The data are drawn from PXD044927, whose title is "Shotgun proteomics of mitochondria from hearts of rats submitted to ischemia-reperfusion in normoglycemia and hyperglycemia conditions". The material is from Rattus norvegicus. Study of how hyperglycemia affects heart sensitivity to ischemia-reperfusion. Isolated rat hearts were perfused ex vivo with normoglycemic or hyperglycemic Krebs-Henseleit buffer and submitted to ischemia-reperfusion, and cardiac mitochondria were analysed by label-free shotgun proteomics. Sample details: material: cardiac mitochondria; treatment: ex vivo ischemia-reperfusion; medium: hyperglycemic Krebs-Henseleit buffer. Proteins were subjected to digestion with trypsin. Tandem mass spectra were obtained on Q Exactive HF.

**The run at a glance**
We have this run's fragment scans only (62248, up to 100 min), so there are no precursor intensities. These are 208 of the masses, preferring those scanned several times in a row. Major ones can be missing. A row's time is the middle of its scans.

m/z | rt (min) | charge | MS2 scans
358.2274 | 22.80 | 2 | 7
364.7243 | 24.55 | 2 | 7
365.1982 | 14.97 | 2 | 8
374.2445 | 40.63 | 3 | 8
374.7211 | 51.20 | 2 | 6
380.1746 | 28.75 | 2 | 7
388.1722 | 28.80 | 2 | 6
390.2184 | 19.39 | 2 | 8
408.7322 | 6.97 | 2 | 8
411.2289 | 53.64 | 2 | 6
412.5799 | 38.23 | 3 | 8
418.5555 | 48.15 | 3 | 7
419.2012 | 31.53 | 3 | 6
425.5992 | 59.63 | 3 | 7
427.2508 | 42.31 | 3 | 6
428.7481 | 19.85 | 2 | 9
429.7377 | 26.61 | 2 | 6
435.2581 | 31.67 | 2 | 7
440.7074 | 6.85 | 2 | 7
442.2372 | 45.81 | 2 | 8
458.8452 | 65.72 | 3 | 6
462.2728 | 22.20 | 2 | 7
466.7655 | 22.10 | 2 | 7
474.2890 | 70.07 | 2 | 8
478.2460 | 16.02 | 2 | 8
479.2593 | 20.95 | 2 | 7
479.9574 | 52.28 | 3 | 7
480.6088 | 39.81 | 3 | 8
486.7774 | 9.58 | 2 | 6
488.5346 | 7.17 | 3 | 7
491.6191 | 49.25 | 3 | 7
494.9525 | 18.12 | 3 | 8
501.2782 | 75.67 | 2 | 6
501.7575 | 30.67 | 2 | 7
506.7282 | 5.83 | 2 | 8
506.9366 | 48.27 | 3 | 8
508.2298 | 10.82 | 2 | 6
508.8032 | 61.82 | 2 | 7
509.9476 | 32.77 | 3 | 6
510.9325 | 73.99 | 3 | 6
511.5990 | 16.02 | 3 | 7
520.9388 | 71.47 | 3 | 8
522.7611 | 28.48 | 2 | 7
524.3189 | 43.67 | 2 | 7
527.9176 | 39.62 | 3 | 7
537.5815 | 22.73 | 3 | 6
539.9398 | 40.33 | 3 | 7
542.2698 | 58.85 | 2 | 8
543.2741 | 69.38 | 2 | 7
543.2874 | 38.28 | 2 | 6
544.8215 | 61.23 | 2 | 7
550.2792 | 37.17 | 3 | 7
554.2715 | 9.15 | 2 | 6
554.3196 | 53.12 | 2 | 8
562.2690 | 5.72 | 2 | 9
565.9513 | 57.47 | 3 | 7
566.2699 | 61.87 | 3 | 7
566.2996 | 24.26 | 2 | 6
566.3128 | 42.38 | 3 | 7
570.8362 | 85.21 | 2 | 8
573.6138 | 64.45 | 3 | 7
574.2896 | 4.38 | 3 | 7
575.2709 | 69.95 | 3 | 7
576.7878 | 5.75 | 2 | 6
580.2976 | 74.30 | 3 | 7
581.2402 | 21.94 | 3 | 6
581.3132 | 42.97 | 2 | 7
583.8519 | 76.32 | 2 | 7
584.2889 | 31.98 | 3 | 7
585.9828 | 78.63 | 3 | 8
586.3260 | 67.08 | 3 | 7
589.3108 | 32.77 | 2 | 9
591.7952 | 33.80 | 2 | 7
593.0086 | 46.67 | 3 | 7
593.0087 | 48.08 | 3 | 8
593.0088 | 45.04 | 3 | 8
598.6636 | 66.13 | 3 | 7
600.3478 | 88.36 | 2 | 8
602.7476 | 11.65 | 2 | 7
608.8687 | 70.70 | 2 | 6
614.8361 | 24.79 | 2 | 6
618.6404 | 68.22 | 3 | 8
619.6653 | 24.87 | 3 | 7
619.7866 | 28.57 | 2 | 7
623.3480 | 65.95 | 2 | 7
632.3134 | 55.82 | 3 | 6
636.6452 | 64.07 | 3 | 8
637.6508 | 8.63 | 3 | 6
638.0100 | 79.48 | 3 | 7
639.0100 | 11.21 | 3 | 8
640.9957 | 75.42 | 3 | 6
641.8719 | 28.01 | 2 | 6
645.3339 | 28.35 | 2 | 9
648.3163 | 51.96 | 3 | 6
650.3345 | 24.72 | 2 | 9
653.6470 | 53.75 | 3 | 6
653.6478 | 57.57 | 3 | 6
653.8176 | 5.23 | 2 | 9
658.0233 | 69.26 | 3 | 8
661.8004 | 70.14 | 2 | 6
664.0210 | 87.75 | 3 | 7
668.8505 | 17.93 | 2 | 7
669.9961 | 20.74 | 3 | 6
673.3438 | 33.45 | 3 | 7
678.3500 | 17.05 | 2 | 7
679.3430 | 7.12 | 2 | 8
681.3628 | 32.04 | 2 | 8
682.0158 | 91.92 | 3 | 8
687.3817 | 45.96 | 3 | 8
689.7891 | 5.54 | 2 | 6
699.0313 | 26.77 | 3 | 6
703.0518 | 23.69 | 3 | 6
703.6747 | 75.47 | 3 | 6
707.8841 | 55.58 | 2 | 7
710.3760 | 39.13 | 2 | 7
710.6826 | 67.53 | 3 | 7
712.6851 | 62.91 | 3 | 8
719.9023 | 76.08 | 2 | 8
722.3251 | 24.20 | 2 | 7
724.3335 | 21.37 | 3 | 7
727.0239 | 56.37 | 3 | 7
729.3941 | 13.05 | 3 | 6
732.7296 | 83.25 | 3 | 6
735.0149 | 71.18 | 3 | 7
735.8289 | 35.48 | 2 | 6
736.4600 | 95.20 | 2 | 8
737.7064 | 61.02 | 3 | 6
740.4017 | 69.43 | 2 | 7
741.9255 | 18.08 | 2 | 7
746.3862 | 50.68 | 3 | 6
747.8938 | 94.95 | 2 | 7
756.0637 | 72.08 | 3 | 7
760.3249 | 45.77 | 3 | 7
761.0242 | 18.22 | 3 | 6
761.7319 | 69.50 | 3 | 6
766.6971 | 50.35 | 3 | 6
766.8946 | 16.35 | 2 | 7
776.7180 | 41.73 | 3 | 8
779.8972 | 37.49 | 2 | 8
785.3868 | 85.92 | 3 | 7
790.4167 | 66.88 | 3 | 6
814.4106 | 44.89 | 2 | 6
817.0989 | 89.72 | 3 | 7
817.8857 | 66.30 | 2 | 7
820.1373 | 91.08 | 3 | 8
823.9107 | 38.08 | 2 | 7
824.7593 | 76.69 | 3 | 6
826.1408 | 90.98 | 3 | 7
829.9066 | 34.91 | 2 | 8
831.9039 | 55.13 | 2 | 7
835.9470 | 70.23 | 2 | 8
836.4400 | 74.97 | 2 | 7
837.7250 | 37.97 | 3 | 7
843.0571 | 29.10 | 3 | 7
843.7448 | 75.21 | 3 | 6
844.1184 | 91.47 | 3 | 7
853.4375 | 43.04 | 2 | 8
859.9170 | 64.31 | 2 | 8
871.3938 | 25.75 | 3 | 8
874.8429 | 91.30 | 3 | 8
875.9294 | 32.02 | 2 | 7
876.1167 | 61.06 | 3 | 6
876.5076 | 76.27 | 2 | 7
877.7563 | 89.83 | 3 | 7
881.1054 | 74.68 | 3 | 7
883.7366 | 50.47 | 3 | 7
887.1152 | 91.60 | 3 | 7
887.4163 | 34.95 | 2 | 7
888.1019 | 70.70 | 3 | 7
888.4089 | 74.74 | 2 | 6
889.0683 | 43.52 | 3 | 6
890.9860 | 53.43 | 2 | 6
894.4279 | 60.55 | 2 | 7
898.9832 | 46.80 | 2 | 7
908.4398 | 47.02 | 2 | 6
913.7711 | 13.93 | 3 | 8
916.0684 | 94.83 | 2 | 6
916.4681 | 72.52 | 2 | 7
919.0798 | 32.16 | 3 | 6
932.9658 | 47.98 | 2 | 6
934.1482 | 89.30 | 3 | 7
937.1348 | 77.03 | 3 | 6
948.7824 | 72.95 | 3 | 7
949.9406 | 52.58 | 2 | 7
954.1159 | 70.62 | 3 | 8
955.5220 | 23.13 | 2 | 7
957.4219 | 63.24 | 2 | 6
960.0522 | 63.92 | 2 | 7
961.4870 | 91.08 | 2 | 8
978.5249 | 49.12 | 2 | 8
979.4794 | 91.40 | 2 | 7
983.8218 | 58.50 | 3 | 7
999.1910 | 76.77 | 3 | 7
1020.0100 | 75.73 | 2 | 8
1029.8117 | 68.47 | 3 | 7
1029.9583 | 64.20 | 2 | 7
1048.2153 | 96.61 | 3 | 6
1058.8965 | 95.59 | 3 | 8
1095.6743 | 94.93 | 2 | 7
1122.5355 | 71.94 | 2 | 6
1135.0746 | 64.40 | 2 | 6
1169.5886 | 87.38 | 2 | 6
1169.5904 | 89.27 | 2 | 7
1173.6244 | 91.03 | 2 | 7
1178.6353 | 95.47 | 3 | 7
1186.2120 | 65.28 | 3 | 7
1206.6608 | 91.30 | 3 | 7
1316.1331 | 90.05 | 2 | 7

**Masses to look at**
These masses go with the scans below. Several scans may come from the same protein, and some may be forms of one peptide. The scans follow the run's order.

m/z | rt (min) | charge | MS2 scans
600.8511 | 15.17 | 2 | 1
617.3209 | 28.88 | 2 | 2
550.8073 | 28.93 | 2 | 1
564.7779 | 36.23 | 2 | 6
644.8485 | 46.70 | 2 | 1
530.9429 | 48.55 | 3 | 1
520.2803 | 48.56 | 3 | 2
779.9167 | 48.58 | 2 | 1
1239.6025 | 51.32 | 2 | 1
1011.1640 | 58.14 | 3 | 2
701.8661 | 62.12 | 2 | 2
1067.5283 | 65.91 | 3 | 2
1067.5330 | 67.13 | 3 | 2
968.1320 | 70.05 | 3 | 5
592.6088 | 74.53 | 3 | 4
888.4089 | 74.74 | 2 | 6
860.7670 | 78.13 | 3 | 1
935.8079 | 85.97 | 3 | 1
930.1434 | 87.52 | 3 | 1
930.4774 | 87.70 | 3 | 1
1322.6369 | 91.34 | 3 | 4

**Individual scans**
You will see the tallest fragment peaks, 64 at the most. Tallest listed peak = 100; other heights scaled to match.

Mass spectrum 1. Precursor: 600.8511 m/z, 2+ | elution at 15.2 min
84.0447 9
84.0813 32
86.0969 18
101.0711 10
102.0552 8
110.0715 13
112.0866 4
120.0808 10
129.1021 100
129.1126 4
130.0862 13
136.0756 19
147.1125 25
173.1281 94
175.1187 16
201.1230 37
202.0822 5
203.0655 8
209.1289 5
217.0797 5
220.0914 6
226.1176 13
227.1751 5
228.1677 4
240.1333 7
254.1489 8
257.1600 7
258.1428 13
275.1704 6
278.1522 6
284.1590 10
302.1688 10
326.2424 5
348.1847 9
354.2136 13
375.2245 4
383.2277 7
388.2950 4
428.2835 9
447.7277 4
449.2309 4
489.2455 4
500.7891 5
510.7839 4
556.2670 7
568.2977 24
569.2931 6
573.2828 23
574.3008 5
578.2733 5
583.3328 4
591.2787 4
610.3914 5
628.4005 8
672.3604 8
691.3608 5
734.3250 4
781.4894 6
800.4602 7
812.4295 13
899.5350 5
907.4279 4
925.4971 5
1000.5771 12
Identified fragments: 220.0914 y2, 348.1847 y3, 672.3604 y6, 800.4602 y7, 899.5350 y8, 1000.5771 y9, 500.7891 y9++, 201.1230 b2, 302.1688 b3, 628.4005 b6, 202.0822 y2-H2O, 203.0655 y2-NH3, 556.2670 y5-NH3, 278.1522 y5-H2O++, 284.1590 b3-H2O, 383.2277 b4-H2O, 610.3914 b6-H2O, 173.1281 a2, 354.2136 int PQK, 428.2835 int VTVK, 84.0447 Imm-Q-NH3, 84.0813 Imm-K-NH3, 101.0711 Imm-Q
Likeliest peptide: TVTVKVPQKNS
Match confidence: almost certain, 99%

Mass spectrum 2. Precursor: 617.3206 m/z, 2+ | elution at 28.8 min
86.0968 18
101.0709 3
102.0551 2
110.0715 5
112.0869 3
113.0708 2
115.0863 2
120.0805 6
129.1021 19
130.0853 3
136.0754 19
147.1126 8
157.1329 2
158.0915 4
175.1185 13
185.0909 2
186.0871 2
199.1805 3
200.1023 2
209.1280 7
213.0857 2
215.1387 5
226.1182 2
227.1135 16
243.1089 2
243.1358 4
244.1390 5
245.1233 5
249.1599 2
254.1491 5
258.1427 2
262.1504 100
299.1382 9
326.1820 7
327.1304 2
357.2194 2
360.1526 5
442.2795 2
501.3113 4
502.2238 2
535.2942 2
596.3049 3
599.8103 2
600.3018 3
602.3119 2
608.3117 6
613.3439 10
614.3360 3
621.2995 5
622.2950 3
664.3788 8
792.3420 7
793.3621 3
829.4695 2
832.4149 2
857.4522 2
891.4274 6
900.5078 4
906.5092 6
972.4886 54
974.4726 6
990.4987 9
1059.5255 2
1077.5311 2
Identified fragments: 175.1185 y1, 262.1504 y2, 621.2995 y5, 891.4274 y8, 990.4987 y9, 244.1390 b2, 442.2795 b4, 613.3439 b6, 857.4522 b8, 972.4886 b9, 1059.5255 b10, 158.0915 y1-NH3, 245.1233 y2-NH3, 360.1526 y3-NH3, 227.1135 b2-NH3, 326.1820 b3-NH3, 596.3049 b6-NH3, 829.4695 a8, 608.3117 prec-H2O++, 112.0869 Imm-R-NH3, 120.0805 Imm-F
Likeliest peptide: SRVVGNPFDSR
Match confidence: almost certain, 99%

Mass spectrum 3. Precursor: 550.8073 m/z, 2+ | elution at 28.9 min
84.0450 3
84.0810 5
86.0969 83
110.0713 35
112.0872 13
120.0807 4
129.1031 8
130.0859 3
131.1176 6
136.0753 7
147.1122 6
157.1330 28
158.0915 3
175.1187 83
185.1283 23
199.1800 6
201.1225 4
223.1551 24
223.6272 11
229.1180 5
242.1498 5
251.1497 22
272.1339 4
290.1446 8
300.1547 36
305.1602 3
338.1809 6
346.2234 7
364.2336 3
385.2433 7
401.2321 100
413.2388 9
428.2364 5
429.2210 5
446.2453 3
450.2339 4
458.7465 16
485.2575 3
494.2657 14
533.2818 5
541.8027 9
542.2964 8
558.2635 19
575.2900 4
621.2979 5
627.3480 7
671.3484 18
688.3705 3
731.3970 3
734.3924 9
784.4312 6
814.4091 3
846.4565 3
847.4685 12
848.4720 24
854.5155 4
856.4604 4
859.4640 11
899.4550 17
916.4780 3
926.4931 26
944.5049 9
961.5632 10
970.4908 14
Identified fragments: 175.1187 y1, 290.1446 y2, 446.2453 y3, 575.2900 y4, 688.3705 y5, 401.2321 y6++, 916.4780 y7, 458.7465 y7++, 494.2657 y8++, 185.1283 b2, 300.1547 b3, 413.2388 b4, 926.4931 b8, 158.0915 y1-NH3, 272.1339 y2-H2O, 428.2364 y3-H2O, 429.2210 y3-NH3, 558.2635 y4-NH3, 671.3484 y5-NH3, 784.4312 y6-NH3, 899.4550 y7-NH3, 450.2339 y7-NH3++, 970.4908 y8-NH3, 485.2575 y8-H2O++, 157.1330 a2, 385.2433 a4, 541.8027 prec-H2O++, 542.2964 prec-NH3++, 201.1225 int DL-CO, 229.1180 int DL, 84.0450 Imm-E-H2O, 86.0969 Imm-L/I, 112.0872 Imm-R-NH3
Likeliest peptide: LADLIERDR
Match confidence: almost certain, 99%

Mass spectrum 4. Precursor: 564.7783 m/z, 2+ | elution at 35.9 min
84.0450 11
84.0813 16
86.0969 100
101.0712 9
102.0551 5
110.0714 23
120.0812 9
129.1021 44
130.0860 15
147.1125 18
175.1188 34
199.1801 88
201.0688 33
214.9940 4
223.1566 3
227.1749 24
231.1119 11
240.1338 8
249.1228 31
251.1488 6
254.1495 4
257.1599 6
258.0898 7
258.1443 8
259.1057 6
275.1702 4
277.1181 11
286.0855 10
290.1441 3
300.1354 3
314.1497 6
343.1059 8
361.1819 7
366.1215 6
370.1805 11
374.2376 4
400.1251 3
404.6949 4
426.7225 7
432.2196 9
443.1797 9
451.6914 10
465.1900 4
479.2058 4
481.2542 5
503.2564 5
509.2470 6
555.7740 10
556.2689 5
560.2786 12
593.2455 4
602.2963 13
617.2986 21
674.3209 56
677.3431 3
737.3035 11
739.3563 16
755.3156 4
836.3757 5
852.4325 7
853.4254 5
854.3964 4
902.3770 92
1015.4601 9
Identified fragments: 175.1188 y1, 290.1441 y2, 361.1819 y3, 432.2196 y4, 503.2564 y5, 560.2786 y6, 617.2986 y7, 674.3209 y8, 902.3770 y9, 451.6914 y9++, 1015.4601 y10, 227.1749 b2, 443.1797 y9-NH3++, 199.1801 a2, 555.7740 prec-H2O++, 258.0898 int C[Nethylmaleimide]G-CO, 286.0855 int C[Nethylmaleimide]G, 343.1059 int C[Nethylmaleimide]GG, 400.1251 int C[Nethylmaleimide]GGG, 86.0969 Imm-L/I
Likeliest peptide: LLC[Nethylmaleimide]GGGAAADR
Match confidence: almost certain, 99%
Further peaks fit a co-eluting peptide: EFLHC[Nethylmaleimide]VQK, 2+, precursor 564.78. Ions: 147.1125 y1, 275.1702 y2, 277.1181 b2, 374.2376 y3, 602.2963 y4, 739.3563 y5, 755.3156 b5, 852.4325 y6

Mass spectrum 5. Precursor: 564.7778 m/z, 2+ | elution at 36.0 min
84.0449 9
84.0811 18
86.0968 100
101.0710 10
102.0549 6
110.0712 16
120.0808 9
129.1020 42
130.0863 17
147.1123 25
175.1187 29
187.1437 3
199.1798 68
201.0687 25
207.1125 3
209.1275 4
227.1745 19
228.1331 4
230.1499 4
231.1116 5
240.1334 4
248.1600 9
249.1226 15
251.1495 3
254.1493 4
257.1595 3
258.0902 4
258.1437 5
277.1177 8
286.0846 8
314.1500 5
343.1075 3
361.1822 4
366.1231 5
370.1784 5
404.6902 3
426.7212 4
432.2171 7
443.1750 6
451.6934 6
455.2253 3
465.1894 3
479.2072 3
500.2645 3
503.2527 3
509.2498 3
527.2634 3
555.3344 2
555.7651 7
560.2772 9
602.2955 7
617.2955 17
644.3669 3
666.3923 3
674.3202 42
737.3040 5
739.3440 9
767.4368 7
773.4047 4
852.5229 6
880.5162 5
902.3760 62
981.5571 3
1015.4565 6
Same precursor as scan 4 and at about the same time. Shared peaks include scan 4's y4, y5, y6, y7, y8, y9, y9++ and y10.
Identified fragments: 175.1187 y1, 361.1822 y3, 432.2171 y4, 503.2527 y5, 560.2772 y6, 617.2955 y7, 674.3202 y8, 902.3760 y9, 451.6934 y9++, 1015.4565 y10, 227.1745 b2, 455.2253 b3, 443.1750 y9-NH3++, 199.1798 a2, 555.7651 prec-H2O++, 258.0902 int C[Nethylmaleimide]G-CO, 286.0846 int C[Nethylmaleimide]G, 343.1075 int C[Nethylmaleimide]GG, 86.0968 Imm-L/I
Likeliest peptide: LLC[Nethylmaleimide]GGGAAADR
Match confidence: almost certain, 99%

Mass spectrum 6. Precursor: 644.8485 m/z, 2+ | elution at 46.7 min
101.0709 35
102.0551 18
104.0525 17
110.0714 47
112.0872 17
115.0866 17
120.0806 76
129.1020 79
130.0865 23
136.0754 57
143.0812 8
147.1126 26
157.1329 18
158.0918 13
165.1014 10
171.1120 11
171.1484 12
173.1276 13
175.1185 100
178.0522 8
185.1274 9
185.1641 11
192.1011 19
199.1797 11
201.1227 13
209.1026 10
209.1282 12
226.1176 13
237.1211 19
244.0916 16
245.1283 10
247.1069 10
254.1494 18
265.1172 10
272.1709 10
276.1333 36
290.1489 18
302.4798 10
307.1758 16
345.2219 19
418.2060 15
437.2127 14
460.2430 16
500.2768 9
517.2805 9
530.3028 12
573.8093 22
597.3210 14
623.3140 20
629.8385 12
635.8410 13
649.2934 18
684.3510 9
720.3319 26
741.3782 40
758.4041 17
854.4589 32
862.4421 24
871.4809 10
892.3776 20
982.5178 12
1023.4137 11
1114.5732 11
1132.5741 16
Identified fragments: 175.1185 y1, 758.4041 y6, 871.4809 y7, 500.2768 y8++, 573.8093 y9++, 143.0812 b2, 290.1489 b3, 418.2060 b4, 1114.5732 b10, 158.0918 y1-NH3, 597.3210 y4-NH3, 684.3510 y5-NH3, 741.3782 y6-NH3, 854.4589 y7-NH3, 982.5178 y8-NH3, 115.0866 a2, 635.8410 prec-H2O++, 101.0709 Imm-Q, 112.0872 Imm-R-NH3, 120.0806 Imm-F
Likeliest peptide: AAFQLGSPWRR
Match confidence: highly likely, 90%

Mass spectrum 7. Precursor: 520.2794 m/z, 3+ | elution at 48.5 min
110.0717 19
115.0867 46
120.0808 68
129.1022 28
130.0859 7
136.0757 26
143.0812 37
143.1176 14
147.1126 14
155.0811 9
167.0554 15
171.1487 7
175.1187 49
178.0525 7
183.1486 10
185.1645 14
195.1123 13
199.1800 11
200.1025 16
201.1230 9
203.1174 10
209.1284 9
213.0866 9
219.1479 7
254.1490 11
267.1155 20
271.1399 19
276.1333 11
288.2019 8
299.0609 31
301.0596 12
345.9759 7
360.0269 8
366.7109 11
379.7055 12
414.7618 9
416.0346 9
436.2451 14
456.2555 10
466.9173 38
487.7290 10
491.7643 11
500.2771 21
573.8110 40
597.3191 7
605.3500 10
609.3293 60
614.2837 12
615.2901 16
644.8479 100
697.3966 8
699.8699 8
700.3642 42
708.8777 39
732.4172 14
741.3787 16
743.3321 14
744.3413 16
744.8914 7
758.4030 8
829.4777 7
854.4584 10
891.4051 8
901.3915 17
Against scan 6, this peptide measures about 270.13 Da heavier. Recurring here: that scan's b2, y1, y6, y8++ and y9++.
Identified fragments: 175.1187 y1, 758.4030 y6, 379.7055 y6++, 436.2451 y7++, 500.2771 y8++, 573.8110 y9++, 609.3293 y10++, 644.8479 y11++, 708.8777 y12++, 143.0812 b2, 271.1399 b3, 597.3191 y4-NH3, 741.3787 y6-NH3, 854.4584 y7-NH3, 491.7643 y8-NH3++, 699.8699 y12-H2O++, 700.3642 y12-NH3++, 115.0867 a2, 200.1025 int AQ, 276.1333 int FQ, 120.0808 Imm-F
Likeliest peptide: AAQAAFQLGSPWRR
Match confidence: almost certain, 99%

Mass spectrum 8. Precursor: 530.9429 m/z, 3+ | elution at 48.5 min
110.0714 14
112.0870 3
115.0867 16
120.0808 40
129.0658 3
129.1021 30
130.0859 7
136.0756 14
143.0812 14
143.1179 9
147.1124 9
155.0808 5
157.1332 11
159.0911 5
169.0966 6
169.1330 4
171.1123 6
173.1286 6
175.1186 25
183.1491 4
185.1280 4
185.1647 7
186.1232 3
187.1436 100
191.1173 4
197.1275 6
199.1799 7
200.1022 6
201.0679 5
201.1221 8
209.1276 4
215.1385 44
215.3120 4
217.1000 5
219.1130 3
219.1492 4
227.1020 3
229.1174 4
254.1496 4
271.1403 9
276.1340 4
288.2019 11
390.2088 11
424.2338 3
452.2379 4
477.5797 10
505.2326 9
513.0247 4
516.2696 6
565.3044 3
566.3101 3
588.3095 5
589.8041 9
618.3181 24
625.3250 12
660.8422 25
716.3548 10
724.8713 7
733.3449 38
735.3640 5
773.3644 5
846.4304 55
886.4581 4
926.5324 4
Compared with scan 7, this peptide measures about 31.99 Da heavier. Recurring here: scan 7's b2, b3 and y1. Moved by the same mass, divided by the ion's charge: scan 7's y7++ to 452.2379, y8++ to 516.2696, y9++ to 589.8041, y10++ to 625.3250, y11++ to 660.8422.
Identified fragments: 175.1186 y1, 452.2379 y7++, 516.2696 y8++, 589.8041 y9++, 625.3250 y10++, 660.8422 y11++, 724.8713 y12++, 143.0812 b2, 271.1403 b3, 716.3548 y5-NH3, 773.3644 y6-NH3, 886.4581 y7-NH3, 115.0867 a2, 112.0870 Imm-R-NH3, 120.0808 Imm-F, 159.0911 Imm-W
Likeliest peptide: AAQAAFQLGSPW[Dioxidation]RR
Match confidence: highly likely, 85%

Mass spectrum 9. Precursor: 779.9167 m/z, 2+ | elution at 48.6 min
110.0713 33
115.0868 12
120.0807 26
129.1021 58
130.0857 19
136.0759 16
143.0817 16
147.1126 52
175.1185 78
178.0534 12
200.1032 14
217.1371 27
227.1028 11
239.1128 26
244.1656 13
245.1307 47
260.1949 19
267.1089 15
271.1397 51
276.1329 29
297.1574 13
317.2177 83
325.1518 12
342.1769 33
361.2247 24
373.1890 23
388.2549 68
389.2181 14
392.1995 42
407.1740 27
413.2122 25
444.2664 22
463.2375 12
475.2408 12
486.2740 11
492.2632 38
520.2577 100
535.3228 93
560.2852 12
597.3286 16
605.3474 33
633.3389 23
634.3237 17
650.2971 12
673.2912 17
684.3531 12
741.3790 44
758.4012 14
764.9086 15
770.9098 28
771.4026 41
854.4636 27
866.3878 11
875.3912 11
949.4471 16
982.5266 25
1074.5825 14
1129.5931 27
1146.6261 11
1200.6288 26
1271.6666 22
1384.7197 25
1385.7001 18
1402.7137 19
Same neutral mass as scan 7, in a different charge state and at about the same time. Recurring here: scan 7's b2, b3, y1 and y6.
Identified fragments: 175.1185 y1, 758.4012 y6, 1146.6261 y9, 143.0817 b2, 271.1397 b3, 342.1769 b4, 413.2122 b5, 560.2852 b6, 1384.7197 b13, 597.3286 y4-NH3, 684.3531 y5-NH3, 741.3790 y6-NH3, 854.4636 y7-NH3, 982.5266 y8-NH3, 1129.5931 y9-NH3, 1200.6288 y10-NH3, 1271.6666 y11-NH3, 325.1518 b4-NH3, 115.0868 a2, 770.9098 prec-H2O++, 771.4026 prec-NH3++, 389.2181 int FQL, 120.0807 Imm-F
Likeliest peptide: AAQAAFQLGSPWRR
Match confidence: almost certain, 99%

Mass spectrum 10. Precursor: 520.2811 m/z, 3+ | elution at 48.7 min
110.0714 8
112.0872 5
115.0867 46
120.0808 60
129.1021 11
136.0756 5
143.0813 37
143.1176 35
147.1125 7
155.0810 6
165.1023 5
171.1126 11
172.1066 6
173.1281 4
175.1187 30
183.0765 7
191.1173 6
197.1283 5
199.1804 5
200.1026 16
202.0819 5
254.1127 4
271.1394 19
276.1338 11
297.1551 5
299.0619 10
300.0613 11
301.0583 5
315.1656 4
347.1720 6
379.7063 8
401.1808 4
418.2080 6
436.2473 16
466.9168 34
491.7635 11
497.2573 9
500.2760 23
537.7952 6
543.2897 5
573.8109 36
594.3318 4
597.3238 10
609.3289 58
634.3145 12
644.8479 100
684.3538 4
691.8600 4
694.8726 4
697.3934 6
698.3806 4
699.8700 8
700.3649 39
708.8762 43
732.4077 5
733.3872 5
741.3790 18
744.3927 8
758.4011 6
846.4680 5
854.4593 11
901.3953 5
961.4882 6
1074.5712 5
Same neutral mass as scan 9, in a different charge state and at about the same time. The peaks in common include scan 9's b2, b3, y1 and y6.
Identified fragments: 175.1187 y1, 758.4011 y6, 379.7063 y6++, 436.2473 y7++, 500.2760 y8++, 573.8109 y9++, 609.3289 y10++, 644.8479 y11++, 708.8762 y12++, 744.3927 y13++, 143.0813 b2, 271.1394 b3, 597.3238 y4-NH3, 684.3538 y5-NH3, 741.3790 y6-NH3, 854.4593 y7-NH3, 491.7635 y8-NH3++, 699.8700 y12-H2O++, 700.3649 y12-NH3++, 254.1127 b3-NH3, 115.0867 a2, 143.1176 int LG-CO, 171.1126 int LG, 172.1066 int AQ-CO, 200.1026 int AQ, 276.1338 int FQ, 347.1720 int AFQ, 418.2080 int QAAF, 112.0872 Imm-R-NH3, 120.0808 Imm-F
Likeliest peptide: AAQAAFQLGSPWRR
Match confidence: almost certain, 99%

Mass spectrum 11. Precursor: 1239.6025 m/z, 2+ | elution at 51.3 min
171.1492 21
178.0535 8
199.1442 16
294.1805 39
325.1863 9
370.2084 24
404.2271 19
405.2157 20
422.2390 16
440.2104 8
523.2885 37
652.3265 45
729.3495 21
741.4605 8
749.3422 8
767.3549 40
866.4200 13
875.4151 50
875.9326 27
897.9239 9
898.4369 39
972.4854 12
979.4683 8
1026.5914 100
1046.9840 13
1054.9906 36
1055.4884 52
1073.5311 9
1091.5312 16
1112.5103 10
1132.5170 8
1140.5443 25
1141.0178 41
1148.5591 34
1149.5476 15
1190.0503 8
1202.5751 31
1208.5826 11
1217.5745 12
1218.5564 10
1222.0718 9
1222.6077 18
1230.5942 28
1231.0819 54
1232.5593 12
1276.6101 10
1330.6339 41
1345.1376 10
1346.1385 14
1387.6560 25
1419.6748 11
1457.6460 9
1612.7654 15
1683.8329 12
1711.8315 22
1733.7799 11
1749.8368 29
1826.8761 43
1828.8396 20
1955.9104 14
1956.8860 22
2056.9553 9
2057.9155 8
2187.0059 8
Identified fragments: 294.1805 y2, 422.2390 y3, 523.2885 y4, 652.3265 y5, 767.3549 y6, 866.4200 y7, 1091.5312 y9, 1148.5591 y10, 1276.6101 y11, 1749.8368 y15, 875.4151 y15++, 1054.9906 y18++, 1190.0503 y21++, 199.1442 b2, 370.2084 b4, 729.3495 b7, 972.4854 b9, 1073.5311 b10, 1202.5751 b11, 1330.6339 b12, 1387.6560 b13, 1612.7654 b15, 1711.8315 b16, 1826.8761 b17, 1955.9104 b18, 2056.9553 b19, 404.2271 y3-H2O, 405.2157 y3-NH3, 749.3422 y6-H2O, 171.1492 a2, 1683.8329 a16, 1230.5942 prec-H2O++, 1231.0819 prec-NH3++, 325.1863 int PQV, 440.2104 int PQVD, 1055.4884 y18++ M+1
Likeliest peptide: VVGNPFDSRTEQGPQVDETQFK
Match confidence: almost certain, 99%

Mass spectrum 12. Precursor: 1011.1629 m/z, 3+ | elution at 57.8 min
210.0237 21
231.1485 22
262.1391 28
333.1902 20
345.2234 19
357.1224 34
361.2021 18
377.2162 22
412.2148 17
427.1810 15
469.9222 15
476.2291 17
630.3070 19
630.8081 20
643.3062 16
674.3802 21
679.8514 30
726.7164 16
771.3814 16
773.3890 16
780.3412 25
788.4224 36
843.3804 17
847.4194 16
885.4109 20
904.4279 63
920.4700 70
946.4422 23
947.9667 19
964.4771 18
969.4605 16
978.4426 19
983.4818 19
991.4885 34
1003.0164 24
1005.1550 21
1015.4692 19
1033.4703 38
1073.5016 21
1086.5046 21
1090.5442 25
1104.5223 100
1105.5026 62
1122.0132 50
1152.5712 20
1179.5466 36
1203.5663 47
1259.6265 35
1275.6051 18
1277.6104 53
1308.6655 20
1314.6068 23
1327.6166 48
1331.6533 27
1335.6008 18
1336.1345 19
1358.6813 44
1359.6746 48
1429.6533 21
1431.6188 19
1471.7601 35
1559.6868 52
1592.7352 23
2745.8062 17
Identified fragments: 262.1391 y2, 361.2021 y3, 476.2291 y4, 847.4194 y7, 904.4279 y8, 1033.4703 y9, 1104.5223 y10, 1203.5663 y11, 1331.6533 y12, 1559.6868 y13, 780.3412 y13++, 1073.5016 y19++, 1122.0132 y20++, 1327.6166 y24++, 885.4109 y24+++, 377.2162 b3, 674.3802 b6, 788.4224 b7, 1259.6265 b12, 630.3070 b12++, 1358.6813 b13, 679.8514 b13++, 1471.7601 b14, 1335.6008 b24++, 1015.4692 y9-H2O, 1086.5046 y10-H2O, 1314.6068 y12-NH3, 771.3814 b7-NH3, 1005.1550 prec-NH3+++, 412.2148 int PTVN, 630.8081 b12++ M+1, 1359.6746 b13 M+1
Likeliest peptide: KTFPTVNPSTGEVIC[Nethylmaleimide]QVAEGNKEDVDK via the M+1 peak
Match confidence: almost certain, 99%

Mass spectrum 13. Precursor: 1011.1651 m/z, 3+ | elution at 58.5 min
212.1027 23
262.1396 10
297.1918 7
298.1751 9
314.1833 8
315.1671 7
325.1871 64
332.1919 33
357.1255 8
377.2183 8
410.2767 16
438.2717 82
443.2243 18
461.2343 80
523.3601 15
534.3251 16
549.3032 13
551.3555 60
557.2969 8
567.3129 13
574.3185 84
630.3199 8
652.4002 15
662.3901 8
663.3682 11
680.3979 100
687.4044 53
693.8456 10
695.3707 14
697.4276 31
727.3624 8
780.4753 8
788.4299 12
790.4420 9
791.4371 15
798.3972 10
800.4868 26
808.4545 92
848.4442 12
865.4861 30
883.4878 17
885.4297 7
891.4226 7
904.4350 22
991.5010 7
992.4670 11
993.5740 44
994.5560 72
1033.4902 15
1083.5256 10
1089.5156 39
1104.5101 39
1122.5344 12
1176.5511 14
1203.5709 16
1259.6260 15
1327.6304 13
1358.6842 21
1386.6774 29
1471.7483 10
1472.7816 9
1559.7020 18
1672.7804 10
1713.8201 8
Identified fragments: 262.1396 y2, 904.4350 y8, 1033.4902 y9, 1104.5101 y10, 1203.5709 y11, 1559.7020 y13, 1672.7804 y14, 1327.6304 y24++, 885.4297 y24+++, 377.2183 b3, 788.4299 b7, 1259.6260 b12, 630.3199 b12++, 1358.6842 b13, 1083.5256 b20-H2O++
Likeliest peptide: KTFPTVNPSTGEVIC[Nethylmaleimide]QVAEGNKEDVDK via the M+1 peak
Match confidence: highly likely, 90%

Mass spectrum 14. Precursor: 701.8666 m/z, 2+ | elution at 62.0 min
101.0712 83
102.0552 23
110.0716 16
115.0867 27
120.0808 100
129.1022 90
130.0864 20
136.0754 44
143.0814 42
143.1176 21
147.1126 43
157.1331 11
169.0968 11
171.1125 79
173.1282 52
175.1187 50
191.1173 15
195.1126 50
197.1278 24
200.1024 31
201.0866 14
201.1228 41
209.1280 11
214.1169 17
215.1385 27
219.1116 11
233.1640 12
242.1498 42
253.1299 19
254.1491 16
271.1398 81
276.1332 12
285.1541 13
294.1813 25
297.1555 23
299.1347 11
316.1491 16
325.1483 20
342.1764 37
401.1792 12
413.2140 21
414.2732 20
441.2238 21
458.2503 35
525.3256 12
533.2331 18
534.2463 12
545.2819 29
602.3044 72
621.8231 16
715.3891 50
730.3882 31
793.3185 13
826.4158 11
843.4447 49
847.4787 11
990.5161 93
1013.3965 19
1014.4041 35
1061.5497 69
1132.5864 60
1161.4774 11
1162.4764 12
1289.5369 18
Against scan 7, the neutral mass is about 156.10 Da lighter. Recurring here: that scan's b2, b3 and y1. Moved by the same mass: that scan's y6 to 602.3044 (y5 here).
Identified fragments: 175.1187 y1, 458.2503 y3, 545.2819 y4, 602.3044 y5, 715.3891 y6, 843.4447 y7, 990.5161 y8, 1061.5497 y9, 1132.5864 y10, 143.0814 b2, 271.1398 b3, 342.1764 b4, 413.2140 b5, 441.2238 y3-NH3, 826.4158 y7-NH3, 621.8231 y11-H2O++, 253.1299 b3-H2O, 325.1483 b4-NH3, 115.0867 a2, 143.1176 int LG-CO, 171.1125 int LG, 191.1173 int AF-CO, 200.1024 int AQ, 219.1116 int AF, 242.1498 int QL, 276.1332 int FQ, 101.0712 Imm-Q, 120.0808 Imm-F
Likeliest peptide: AAQAAFQLGSPWR
Match confidence: almost certain, 99%

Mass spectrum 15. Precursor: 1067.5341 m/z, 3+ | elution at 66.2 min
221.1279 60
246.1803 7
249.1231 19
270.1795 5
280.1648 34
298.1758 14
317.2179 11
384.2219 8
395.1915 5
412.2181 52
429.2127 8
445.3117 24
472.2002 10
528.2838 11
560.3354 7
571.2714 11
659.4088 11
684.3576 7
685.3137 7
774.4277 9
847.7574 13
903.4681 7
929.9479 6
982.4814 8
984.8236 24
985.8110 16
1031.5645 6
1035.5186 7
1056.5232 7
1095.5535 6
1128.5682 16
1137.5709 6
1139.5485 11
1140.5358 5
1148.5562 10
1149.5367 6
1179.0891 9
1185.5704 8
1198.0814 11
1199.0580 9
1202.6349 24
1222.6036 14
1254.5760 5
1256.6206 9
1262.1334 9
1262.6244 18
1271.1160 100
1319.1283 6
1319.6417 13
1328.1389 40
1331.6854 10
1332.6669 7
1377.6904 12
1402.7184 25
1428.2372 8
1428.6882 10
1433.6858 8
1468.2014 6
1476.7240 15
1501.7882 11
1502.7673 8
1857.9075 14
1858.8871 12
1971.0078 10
Identified fragments: 246.1803 y2, 317.2179 y3, 445.3117 y4, 560.3354 y5, 659.4088 y6, 774.4277 y7, 903.4681 y8, 1031.5645 y9, 1202.6349 y11, 1331.6854 y12, 1402.7184 y13, 1501.7882 y14, 1857.9075 y16, 1971.0078 y17, 1035.5186 y18++, 1128.5682 y20++, 1179.0891 y21++, 1222.6036 y22++, 1271.1160 y23++, 1328.1389 y24++, 1377.6904 y25++, 1476.7240 y27++, 984.8236 y27+++, 249.1231 b2, 1149.5367 b21++, 1262.1334 y23-H2O++, 1262.6244 y23-NH3++, 1319.1283 y24-H2O++, 1319.6417 y24-NH3++, 1468.2014 y27-NH3++, 429.2127 b4-H2O, 528.2838 b5-H2O, 1140.5358 b21-H2O++, 1433.6858 b26-H2O++, 221.1279 a2, 280.1648 int PTV-H2O, 298.1758 int PTV, 412.2181 int PTVN, 472.2002 int PSTGE, 571.2714 int PSTGEV
Likeliest peptide: TFPTVNPSTGEVIC[Nethylmaleimide]QVAEGNKEDVDKAVK
Match confidence: almost certain, 99%

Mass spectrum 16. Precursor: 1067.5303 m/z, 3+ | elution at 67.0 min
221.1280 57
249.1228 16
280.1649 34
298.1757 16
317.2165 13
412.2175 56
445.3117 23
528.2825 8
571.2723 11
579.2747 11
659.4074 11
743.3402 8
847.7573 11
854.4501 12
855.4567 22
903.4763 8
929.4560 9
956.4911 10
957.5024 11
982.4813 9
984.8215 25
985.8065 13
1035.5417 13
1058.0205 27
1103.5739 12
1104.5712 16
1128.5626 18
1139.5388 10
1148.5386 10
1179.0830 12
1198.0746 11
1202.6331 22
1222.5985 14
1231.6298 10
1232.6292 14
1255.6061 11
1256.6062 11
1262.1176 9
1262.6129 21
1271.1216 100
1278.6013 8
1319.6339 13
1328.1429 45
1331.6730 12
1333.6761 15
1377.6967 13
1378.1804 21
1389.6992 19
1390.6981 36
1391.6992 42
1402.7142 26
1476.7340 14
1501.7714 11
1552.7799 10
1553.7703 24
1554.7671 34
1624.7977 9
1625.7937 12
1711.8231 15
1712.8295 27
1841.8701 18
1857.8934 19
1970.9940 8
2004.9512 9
The same precursor as scan 15. Shared peaks include that scan's y20++, y21++, y22++, y23++, y24++, y25++, y27++ and y27+++.
Identified fragments: 317.2165 y3, 445.3117 y4, 659.4074 y6, 903.4763 y8, 1202.6331 y11, 1331.6730 y12, 1402.7142 y13, 1501.7714 y14, 1857.8934 y16, 929.4560 y16++, 1970.9940 y17, 1035.5417 y18++, 1128.5626 y20++, 1179.0830 y21++, 1222.5985 y22++, 1271.1216 y23++, 1328.1429 y24++, 1377.6967 y25++, 1476.7340 y27++, 984.8215 y27+++, 249.1228 b2, 1262.1176 y23-H2O++, 1262.6129 y23-NH3++, 1319.6339 y24-NH3++, 528.2825 b5-H2O, 221.1280 a2, 280.1649 int PTV-H2O, 298.1757 int PTV, 412.2175 int PTVN, 571.2723 int PSTGEV
Likeliest peptide: TFPTVNPSTGEVIC[Nethylmaleimide]QVAEGNKEDVDKAVK
Match confidence: almost certain, 99%

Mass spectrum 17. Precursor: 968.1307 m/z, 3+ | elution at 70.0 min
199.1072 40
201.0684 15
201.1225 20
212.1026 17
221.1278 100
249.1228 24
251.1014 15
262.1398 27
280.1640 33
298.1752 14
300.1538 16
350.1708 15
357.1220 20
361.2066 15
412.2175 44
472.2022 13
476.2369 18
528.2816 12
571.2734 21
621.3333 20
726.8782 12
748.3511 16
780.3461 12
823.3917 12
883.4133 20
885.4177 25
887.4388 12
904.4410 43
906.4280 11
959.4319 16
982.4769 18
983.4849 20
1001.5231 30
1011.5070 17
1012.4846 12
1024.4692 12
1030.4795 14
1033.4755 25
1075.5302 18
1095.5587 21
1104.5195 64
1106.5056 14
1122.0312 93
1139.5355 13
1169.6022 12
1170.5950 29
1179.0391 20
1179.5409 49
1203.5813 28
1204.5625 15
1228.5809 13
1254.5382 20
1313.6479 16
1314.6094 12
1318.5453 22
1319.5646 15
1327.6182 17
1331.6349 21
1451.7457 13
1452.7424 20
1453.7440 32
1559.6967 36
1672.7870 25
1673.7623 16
Against scan 16, this peptide measures about 298.20 Da lighter. The peaks in common include that scan's b2. Shifted by that mass: scan 16's y6 to 361.2066 (y3 here), y11 to 904.4410 (y8 here), y12 to 1033.4755 (y9 here), y13 to 1104.5195 (y10 here), y14 to 1203.5813 (y11 here).
Identified fragments: 262.1398 y2, 361.2066 y3, 476.2369 y4, 904.4410 y8, 1033.4755 y9, 1104.5195 y10, 1203.5813 y11, 1331.6349 y12, 1559.6967 y13, 780.3461 y13++, 1672.7870 y14, 1122.0312 y20++, 1179.0391 y21++, 1228.5809 y22++, 1327.6182 y24++, 885.4177 y24+++, 249.1228 b2, 1313.6479 y12-H2O, 1314.6094 y12-NH3, 528.2816 b5-H2O, 221.1278 a2, 199.1072 int PT, 201.1225 int TV, 212.1026 int NP, 280.1640 int PTV-H2O, 298.1752 int PTV, 300.1538 int VAE, 357.1220 int C[Nethylmaleimide]Q, 412.2175 int PTVN, 472.2022 int PSTGE, 571.2734 int PSTGEV, 1179.5409 y21++ M+1
Likeliest peptide: TFPTVNPSTGEVIC[Nethylmaleimide]QVAEGNKEDVDK
Match confidence: almost certain, 99%

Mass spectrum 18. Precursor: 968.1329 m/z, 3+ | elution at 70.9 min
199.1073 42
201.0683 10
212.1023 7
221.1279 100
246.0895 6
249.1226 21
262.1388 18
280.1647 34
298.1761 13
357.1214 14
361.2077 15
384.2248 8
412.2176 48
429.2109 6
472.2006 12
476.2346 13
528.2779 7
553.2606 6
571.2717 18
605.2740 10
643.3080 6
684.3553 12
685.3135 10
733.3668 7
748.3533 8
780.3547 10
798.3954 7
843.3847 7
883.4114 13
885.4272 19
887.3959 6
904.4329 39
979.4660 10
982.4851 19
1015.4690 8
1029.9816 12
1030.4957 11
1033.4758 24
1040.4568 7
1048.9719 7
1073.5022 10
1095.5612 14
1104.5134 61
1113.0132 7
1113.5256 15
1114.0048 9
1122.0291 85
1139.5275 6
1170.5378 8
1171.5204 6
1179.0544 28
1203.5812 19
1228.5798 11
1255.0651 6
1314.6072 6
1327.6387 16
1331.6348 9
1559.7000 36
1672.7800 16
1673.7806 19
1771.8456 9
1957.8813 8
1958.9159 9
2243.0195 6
The same precursor as scan 17. The peaks in common include scan 17's y13, y13++, y14, y20++, y21++, y22++, y24++ and y24+++.
Identified fragments: 262.1388 y2, 361.2077 y3, 476.2346 y4, 605.2740 y5, 733.3668 y6, 904.4329 y8, 1033.4758 y9, 1104.5134 y10, 1203.5812 y11, 1331.6348 y12, 1559.7000 y13, 780.3547 y13++, 1672.7800 y14, 1771.8456 y15, 1957.8813 y17, 979.4660 y17++, 1029.9816 y18++, 1073.5022 y19++, 2243.0195 y20, 1122.0291 y20++, 1179.0544 y21++, 1228.5798 y22++, 1327.6387 y24++, 885.4272 y24+++, 249.1226 b2, 887.3959 y8-NH3, 1015.4690 y9-H2O, 1314.6072 y12-NH3, 1113.0132 y20-H2O++, 1170.5378 y21-NH3++, 429.2109 b4-H2O, 528.2779 b5-H2O, 643.3080 b6-NH3, 1113.5256 b11-H2O, 221.1279 a2, 199.1073 int PT, 212.1023 int NP, 280.1647 int PTV-H2O, 298.1761 int PTV, 357.1214 int C[Nethylmaleimide]Q, 412.2176 int PTVN, 472.2006 int PSTGE, 571.2717 int PSTGEV, 1673.7806 y14 M+1
Likeliest peptide: TFPTVNPSTGEVIC[Nethylmaleimide]QVAEGNKEDVDK
Match confidence: almost certain, 99%

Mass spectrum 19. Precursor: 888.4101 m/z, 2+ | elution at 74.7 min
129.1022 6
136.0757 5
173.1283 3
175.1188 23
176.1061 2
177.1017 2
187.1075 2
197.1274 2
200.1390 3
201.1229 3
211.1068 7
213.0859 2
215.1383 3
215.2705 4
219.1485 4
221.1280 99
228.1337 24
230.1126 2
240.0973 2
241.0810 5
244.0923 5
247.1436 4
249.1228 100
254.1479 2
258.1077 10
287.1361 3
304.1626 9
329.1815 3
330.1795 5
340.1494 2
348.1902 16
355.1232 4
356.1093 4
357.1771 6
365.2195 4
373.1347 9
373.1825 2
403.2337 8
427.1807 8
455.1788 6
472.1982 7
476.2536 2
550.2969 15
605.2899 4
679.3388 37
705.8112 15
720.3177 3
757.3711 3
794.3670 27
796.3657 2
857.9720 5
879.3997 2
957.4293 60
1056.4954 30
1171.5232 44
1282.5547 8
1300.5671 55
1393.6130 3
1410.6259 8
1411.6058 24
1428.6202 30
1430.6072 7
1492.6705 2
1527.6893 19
Identified fragments: 175.1188 y1, 304.1626 y2, 403.2337 y3, 550.2969 y4, 679.3388 y5, 794.3670 y6, 957.4293 y7, 1056.4954 y8, 1171.5232 y9, 1300.5671 y10, 1428.6202 y11, 1527.6893 y12, 249.1228 b2, 348.1902 b3, 476.2536 b4, 605.2899 b5, 720.3177 b6, 287.1361 y2-NH3, 1282.5547 y10-H2O, 1410.6259 y11-H2O, 1411.6058 y11-NH3, 705.8112 y11-H2O++, 330.1795 b3-H2O, 221.1280 a2, 879.3997 prec-H2O++, 200.1390 int VQ-CO, 219.1485 int FV-CO, 228.1337 int VQ, 230.1126 int QE-CO, 240.0973 int QE-H2O, 247.1436 int FV, 258.1077 int QE, 355.1232 int QED-H2O, 357.1771 int VQE, 373.1347 int QED, 136.0757 Imm-Y
Likeliest peptide: TFVQEDVYDEFVER
Match confidence: almost certain, 99%

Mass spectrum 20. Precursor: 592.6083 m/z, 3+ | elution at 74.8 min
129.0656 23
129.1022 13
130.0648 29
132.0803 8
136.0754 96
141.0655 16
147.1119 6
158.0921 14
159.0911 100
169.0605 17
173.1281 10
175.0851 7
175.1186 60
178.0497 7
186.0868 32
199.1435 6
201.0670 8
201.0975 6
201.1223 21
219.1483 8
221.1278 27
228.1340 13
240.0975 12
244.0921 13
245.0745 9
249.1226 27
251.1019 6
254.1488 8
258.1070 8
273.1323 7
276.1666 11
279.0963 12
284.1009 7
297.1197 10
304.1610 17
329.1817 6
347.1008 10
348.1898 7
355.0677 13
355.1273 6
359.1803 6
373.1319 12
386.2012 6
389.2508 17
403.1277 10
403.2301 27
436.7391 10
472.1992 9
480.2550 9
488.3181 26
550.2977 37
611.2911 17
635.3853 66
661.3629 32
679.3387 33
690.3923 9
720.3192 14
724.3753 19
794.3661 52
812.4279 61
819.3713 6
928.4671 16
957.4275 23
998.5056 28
Same neutral mass as scan 19, at another charge and at about the same time. The peaks in common include scan 19's b6, y1, y2, y3, y4, y5, y6 and y7.
Identified fragments: 175.1186 y1, 304.1610 y2, 403.2301 y3, 550.2977 y4, 679.3387 y5, 794.3661 y6, 957.4275 y7, 249.1226 b2, 348.1898 b3, 720.3192 b6, 158.0921 y1-NH3, 386.2012 y3-NH3, 221.1278 a2, 373.1319 int QED, 472.1992 int VQED, 136.0754 Imm-Y
Likeliest peptide: TFVQEDVYDEFVER
Match confidence: almost certain, 99%

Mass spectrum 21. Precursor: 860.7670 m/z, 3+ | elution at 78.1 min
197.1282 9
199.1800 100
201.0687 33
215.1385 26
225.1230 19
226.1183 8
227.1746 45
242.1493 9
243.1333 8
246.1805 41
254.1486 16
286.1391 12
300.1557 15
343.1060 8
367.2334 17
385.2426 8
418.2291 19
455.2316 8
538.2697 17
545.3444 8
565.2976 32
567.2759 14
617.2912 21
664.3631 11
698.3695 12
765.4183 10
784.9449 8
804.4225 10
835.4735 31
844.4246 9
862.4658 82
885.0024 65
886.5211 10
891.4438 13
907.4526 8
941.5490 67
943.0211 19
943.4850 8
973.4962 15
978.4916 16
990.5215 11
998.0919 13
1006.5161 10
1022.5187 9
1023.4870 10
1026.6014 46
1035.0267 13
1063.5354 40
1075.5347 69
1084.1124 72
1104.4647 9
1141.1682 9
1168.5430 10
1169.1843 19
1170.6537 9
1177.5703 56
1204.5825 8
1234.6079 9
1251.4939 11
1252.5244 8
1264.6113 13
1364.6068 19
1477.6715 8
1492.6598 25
Compared with scan 5, this peptide measures about 1451.74 Da heavier. Shared peaks include scan 5's b2 and b3. Shifted by that mass, divided by the ion's charge: scan 5's y9++ to 1177.5703 (y22++ here).
Identified fragments: 246.1805 y2, 418.2291 y4, 565.2976 y5, 664.3631 y6, 765.4183 y7, 862.4658 y8, 990.5215 y9, 1006.5161 y19++, 1035.0267 y20++, 1063.5354 y21++, 1177.5703 y22++, 227.1746 b2, 455.2316 b3, 1477.6715 b14, 973.4962 y9-NH3, 698.3695 y12-H2O++, 199.1800 a2, 343.1060 int C[Nethylmaleimide]GG, 617.2912 int PTVFGD
Likeliest peptide: LLC[Nethylmaleimide]GGGAAADRGYFIQPTVFGDVK
Match confidence: almost certain, 99%

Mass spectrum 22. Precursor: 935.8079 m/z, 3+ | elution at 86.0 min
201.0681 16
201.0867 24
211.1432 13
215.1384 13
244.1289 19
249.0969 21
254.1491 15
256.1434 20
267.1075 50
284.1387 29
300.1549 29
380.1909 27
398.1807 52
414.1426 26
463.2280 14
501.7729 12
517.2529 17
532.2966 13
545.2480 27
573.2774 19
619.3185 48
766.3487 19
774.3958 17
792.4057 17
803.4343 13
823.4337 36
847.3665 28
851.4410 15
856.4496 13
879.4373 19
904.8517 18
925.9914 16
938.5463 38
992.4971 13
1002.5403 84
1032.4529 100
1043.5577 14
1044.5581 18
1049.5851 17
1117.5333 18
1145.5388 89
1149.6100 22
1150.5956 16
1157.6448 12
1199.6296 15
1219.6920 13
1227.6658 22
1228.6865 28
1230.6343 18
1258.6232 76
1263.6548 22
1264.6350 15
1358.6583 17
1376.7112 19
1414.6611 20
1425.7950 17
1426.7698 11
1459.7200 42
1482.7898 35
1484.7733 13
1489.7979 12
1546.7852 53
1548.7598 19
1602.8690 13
Identified fragments: 792.4057 y6, 1002.5403 y8, 501.7729 y8++, 1149.6100 y9, 1263.6548 y10, 1546.7852 y12, 267.1075 b2, 463.2280 b4, 619.3185 b6, 847.3665 b7, 1032.4529 b9, 1145.5388 b10, 573.2774 b10++, 1258.6232 b11, 938.5463 y8-CH4SO, 1482.7898 y12-CH4SO, 249.0969 b2-H2O, 1230.6343 a11, 211.1432 int IP, 254.1491 int PVG, 256.1434 int PW-CO, 284.1387 int PW, 398.1807 int PWN, 414.1426 int C[Nethylmaleimide]GQ, 545.2480 int PWNF
Likeliest peptide: HEPVGVC[Nethylmaleimide]GQIIPWNFPLLM[Oxidation]QAWK via the M+1 peak
Match confidence: highly likely, 95%

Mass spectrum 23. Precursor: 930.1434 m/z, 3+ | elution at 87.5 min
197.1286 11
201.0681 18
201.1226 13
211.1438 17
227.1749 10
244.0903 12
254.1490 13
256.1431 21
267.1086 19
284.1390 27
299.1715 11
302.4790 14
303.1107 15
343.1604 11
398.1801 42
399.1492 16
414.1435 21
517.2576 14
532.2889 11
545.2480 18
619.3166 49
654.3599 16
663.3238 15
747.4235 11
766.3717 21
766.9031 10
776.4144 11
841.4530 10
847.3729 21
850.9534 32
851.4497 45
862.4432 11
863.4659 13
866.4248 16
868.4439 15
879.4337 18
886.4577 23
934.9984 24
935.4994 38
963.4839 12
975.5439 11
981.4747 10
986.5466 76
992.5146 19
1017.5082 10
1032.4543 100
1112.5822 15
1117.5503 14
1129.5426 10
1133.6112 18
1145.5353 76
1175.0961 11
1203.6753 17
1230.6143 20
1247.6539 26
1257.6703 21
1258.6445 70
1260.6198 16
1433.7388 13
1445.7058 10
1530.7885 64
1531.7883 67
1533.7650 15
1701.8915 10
Identified fragments: 532.2889 y4, 663.3238 y5, 776.4144 y6, 986.5466 y8, 1133.6112 y9, 1247.6539 y10, 1433.7388 y11, 1530.7885 y12, 267.1086 b2, 619.3166 b6, 847.3729 b7, 1032.4543 b9, 1145.5353 b10, 1230.6143 y10-NH3, 1117.5503 a10, 197.1286 int PV, 211.1438 int IP, 227.1749 int II, 254.1490 int PVG, 256.1431 int PW-CO, 284.1390 int PW, 299.1715 int GQI, 398.1801 int PWN, 414.1435 int C[Nethylmaleimide]GQ, 545.2480 int PWNF, 654.3599 int PLLMQA, 1531.7883 y12 M+1
Likeliest peptide: HEPVGVC[Nethylmaleimide]GQIIPWNFPLLMQAWK
Match confidence: almost certain, 99%

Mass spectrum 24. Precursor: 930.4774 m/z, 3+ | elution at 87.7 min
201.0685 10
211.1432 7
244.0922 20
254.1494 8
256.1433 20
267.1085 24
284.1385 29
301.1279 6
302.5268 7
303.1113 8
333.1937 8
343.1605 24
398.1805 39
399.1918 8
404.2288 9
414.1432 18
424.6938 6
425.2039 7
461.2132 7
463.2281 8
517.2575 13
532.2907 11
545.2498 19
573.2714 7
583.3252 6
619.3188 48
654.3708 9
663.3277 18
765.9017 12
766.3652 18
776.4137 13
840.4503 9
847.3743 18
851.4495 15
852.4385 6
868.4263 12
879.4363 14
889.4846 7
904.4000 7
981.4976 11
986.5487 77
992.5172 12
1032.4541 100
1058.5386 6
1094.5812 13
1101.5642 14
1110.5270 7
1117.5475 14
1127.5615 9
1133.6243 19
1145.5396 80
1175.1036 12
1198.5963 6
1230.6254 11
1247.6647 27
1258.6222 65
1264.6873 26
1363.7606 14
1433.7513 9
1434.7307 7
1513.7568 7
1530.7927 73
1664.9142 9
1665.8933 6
Identified fragments: 333.1937 y2, 404.2288 y3, 532.2907 y4, 663.3277 y5, 776.4137 y6, 889.4846 y7, 986.5487 y8, 1133.6243 y9, 1247.6647 y10, 1433.7513 y11, 1530.7927 y12, 765.9017 y12++, 267.1085 b2, 463.2281 b4, 619.3188 b6, 847.3743 b7, 904.4000 b8, 1032.4541 b9, 1145.5396 b10, 573.2714 b10++, 1258.6222 b11, 1230.6254 y10-NH3, 1513.7568 y12-NH3, 1117.5475 a10, 211.1432 int IP, 254.1494 int PVG, 256.1433 int PW-CO, 284.1385 int PW, 301.1279 int WN, 398.1805 int PWN, 414.1432 int C[Nethylmaleimide]GQ, 545.2498 int PWNF, 583.3252 int PLLMQ
Likeliest peptide: HEPVGVC[Nethylmaleimide]GQIIPWNFPLLMQAWK via the M+1 peak
Match confidence: almost certain, 99%

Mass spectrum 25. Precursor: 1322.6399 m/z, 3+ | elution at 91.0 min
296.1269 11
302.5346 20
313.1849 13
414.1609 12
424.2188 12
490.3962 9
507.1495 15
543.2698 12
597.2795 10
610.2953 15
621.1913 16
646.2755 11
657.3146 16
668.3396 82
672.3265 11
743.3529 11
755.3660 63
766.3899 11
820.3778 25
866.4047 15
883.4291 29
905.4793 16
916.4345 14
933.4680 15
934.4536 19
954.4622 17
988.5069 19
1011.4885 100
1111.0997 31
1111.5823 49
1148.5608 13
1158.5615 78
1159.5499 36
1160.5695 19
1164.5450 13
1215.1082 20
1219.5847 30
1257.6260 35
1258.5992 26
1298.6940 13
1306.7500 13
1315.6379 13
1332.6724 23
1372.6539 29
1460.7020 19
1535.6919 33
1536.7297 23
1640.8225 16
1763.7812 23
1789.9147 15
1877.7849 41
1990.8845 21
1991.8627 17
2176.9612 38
Identified fragments: 424.2188 y4, 668.3396 y6, 755.3660 y7, 883.4291 y8, 954.4622 y9, 1011.4885 y10, 1158.5615 y11, 1257.6260 y12, 1372.6539 y13, 1535.6919 y14, 1763.7812 y15, 1877.7849 y16, 1990.8845 y17, 2176.9612 y18, 543.2698 b5, 657.3146 b6, 820.3778 b7, 933.4680 b8, 1148.5608 b10, 1219.5847 b11, 610.2953 b11++, 1332.6724 b12, 1460.7020 b13, 766.3899 b14++, 866.4047 y8-NH3, 916.4345 b8-NH3, 1315.6379 b12-NH3, 313.1849 int QAL, 507.1495 int C[Nethylmaleimide]YD, 621.1913 int NC[Nethylmaleimide]YD
Likeliest peptide: DLDKANYLSQALQAGTVWINC[Nethylmaleimide]YDVFGAQSPFGGYK via the M+1 peak
Match confidence: almost certain, 98%

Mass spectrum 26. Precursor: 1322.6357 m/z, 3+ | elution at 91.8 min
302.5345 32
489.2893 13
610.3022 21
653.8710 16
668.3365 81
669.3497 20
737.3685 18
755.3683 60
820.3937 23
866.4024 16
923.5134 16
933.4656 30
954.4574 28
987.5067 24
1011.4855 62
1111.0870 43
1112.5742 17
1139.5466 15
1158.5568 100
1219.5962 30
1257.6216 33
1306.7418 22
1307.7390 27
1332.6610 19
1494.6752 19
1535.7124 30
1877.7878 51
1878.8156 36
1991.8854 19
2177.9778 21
Identified fragments: 668.3365 y6, 755.3683 y7, 954.4574 y9, 1011.4855 y10, 1158.5568 y11, 1257.6216 y12, 1535.7124 y14, 1877.7878 y16, 820.3937 b7, 933.4656 b8, 1219.5962 b11, 610.3022 b11++, 1332.6610 b12, 737.3685 y7-H2O, 866.4024 y8-NH3
Likeliest peptide: DLDKANYLSQALQAGTVWINC[Nethylmaleimide]YDVFGAQSPFGGYK via the M+1 peak
Match confidence: more likely than not, 70%
Alternative assignments: DLDKANYLSQALQAGTVWIN[Deamidated]C[Nethylmaleimide]YDVFGAQSPFGGYK - less likely, 20%
Either deamidation, or the instrument picked a heavier isotope.

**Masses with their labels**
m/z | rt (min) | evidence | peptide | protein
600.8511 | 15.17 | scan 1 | TVTVKVPQKNS | Aldh2
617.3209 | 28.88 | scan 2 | SRVVGNPFDSR | Aldh2
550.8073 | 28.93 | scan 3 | LADLIERDR | Aldh2 (or a close relative)
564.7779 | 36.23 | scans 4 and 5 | LLC[Nethylmaleimide]GGGAAADR | Aldh2
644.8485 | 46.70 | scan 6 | AAFQLGSPWRR | Aldh2
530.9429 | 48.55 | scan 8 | AAQAAFQLGSPW[Dioxidation]RR | Aldh2
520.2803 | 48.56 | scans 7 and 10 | AAQAAFQLGSPWRR | Aldh2
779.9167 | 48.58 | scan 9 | AAQAAFQLGSPWRR | Aldh2
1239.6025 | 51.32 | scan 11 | VVGNPFDSRTEQGPQVDETQFK | Aldh2
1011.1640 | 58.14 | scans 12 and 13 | KTFPTVNPSTGEVIC[Nethylmaleimide]QVAEGNKEDVDK via the M+1 peak | Aldh2
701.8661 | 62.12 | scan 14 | AAQAAFQLGSPWR | Aldh2
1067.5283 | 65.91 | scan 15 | TFPTVNPSTGEVIC[Nethylmaleimide]QVAEGNKEDVDKAVK | Aldh2
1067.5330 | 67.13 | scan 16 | TFPTVNPSTGEVIC[Nethylmaleimide]QVAEGNKEDVDKAVK | Aldh2
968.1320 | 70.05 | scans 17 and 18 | TFPTVNPSTGEVIC[Nethylmaleimide]QVAEGNKEDVDK | Aldh2
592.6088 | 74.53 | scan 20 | TFVQEDVYDEFVER | Aldh2
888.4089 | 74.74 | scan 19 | TFVQEDVYDEFVER | Aldh2
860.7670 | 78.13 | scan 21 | LLC[Nethylmaleimide]GGGAAADRGYFIQPTVFGDVK | Aldh2
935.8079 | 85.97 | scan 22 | HEPVGVC[Nethylmaleimide]GQIIPWNFPLLM[Oxidation]QAWK via the M+1 peak | Aldh2
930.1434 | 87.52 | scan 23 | HEPVGVC[Nethylmaleimide]GQIIPWNFPLLMQAWK | Aldh2
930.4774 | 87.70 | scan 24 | HEPVGVC[Nethylmaleimide]GQIIPWNFPLLMQAWK via the M+1 peak | Aldh2
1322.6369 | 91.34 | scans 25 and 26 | DLDKANYLSQALQAGTVWINC[Nethylmaleimide]YDVFGAQSPFGGYK via the M+1 peak | Aldh2

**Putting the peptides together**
- Scans 1, 2, 3, 4, 5, 6, 7, 8, 9, 10, 11, 12, 13, 14, 15, 16, 17, 18, 19, 20, 21, 22, 23, 24, 25 and 26: 15 peptides of Aldehyde dehydrogenase, mitochondrial (Aldh2, P11884). These scans cover residues 54-97, 110-118, 175-197, 327-340, 347-370, 386-409, 454-488 and 509-519 of its 519 residues. 1 of the peptides could also come from a close relative.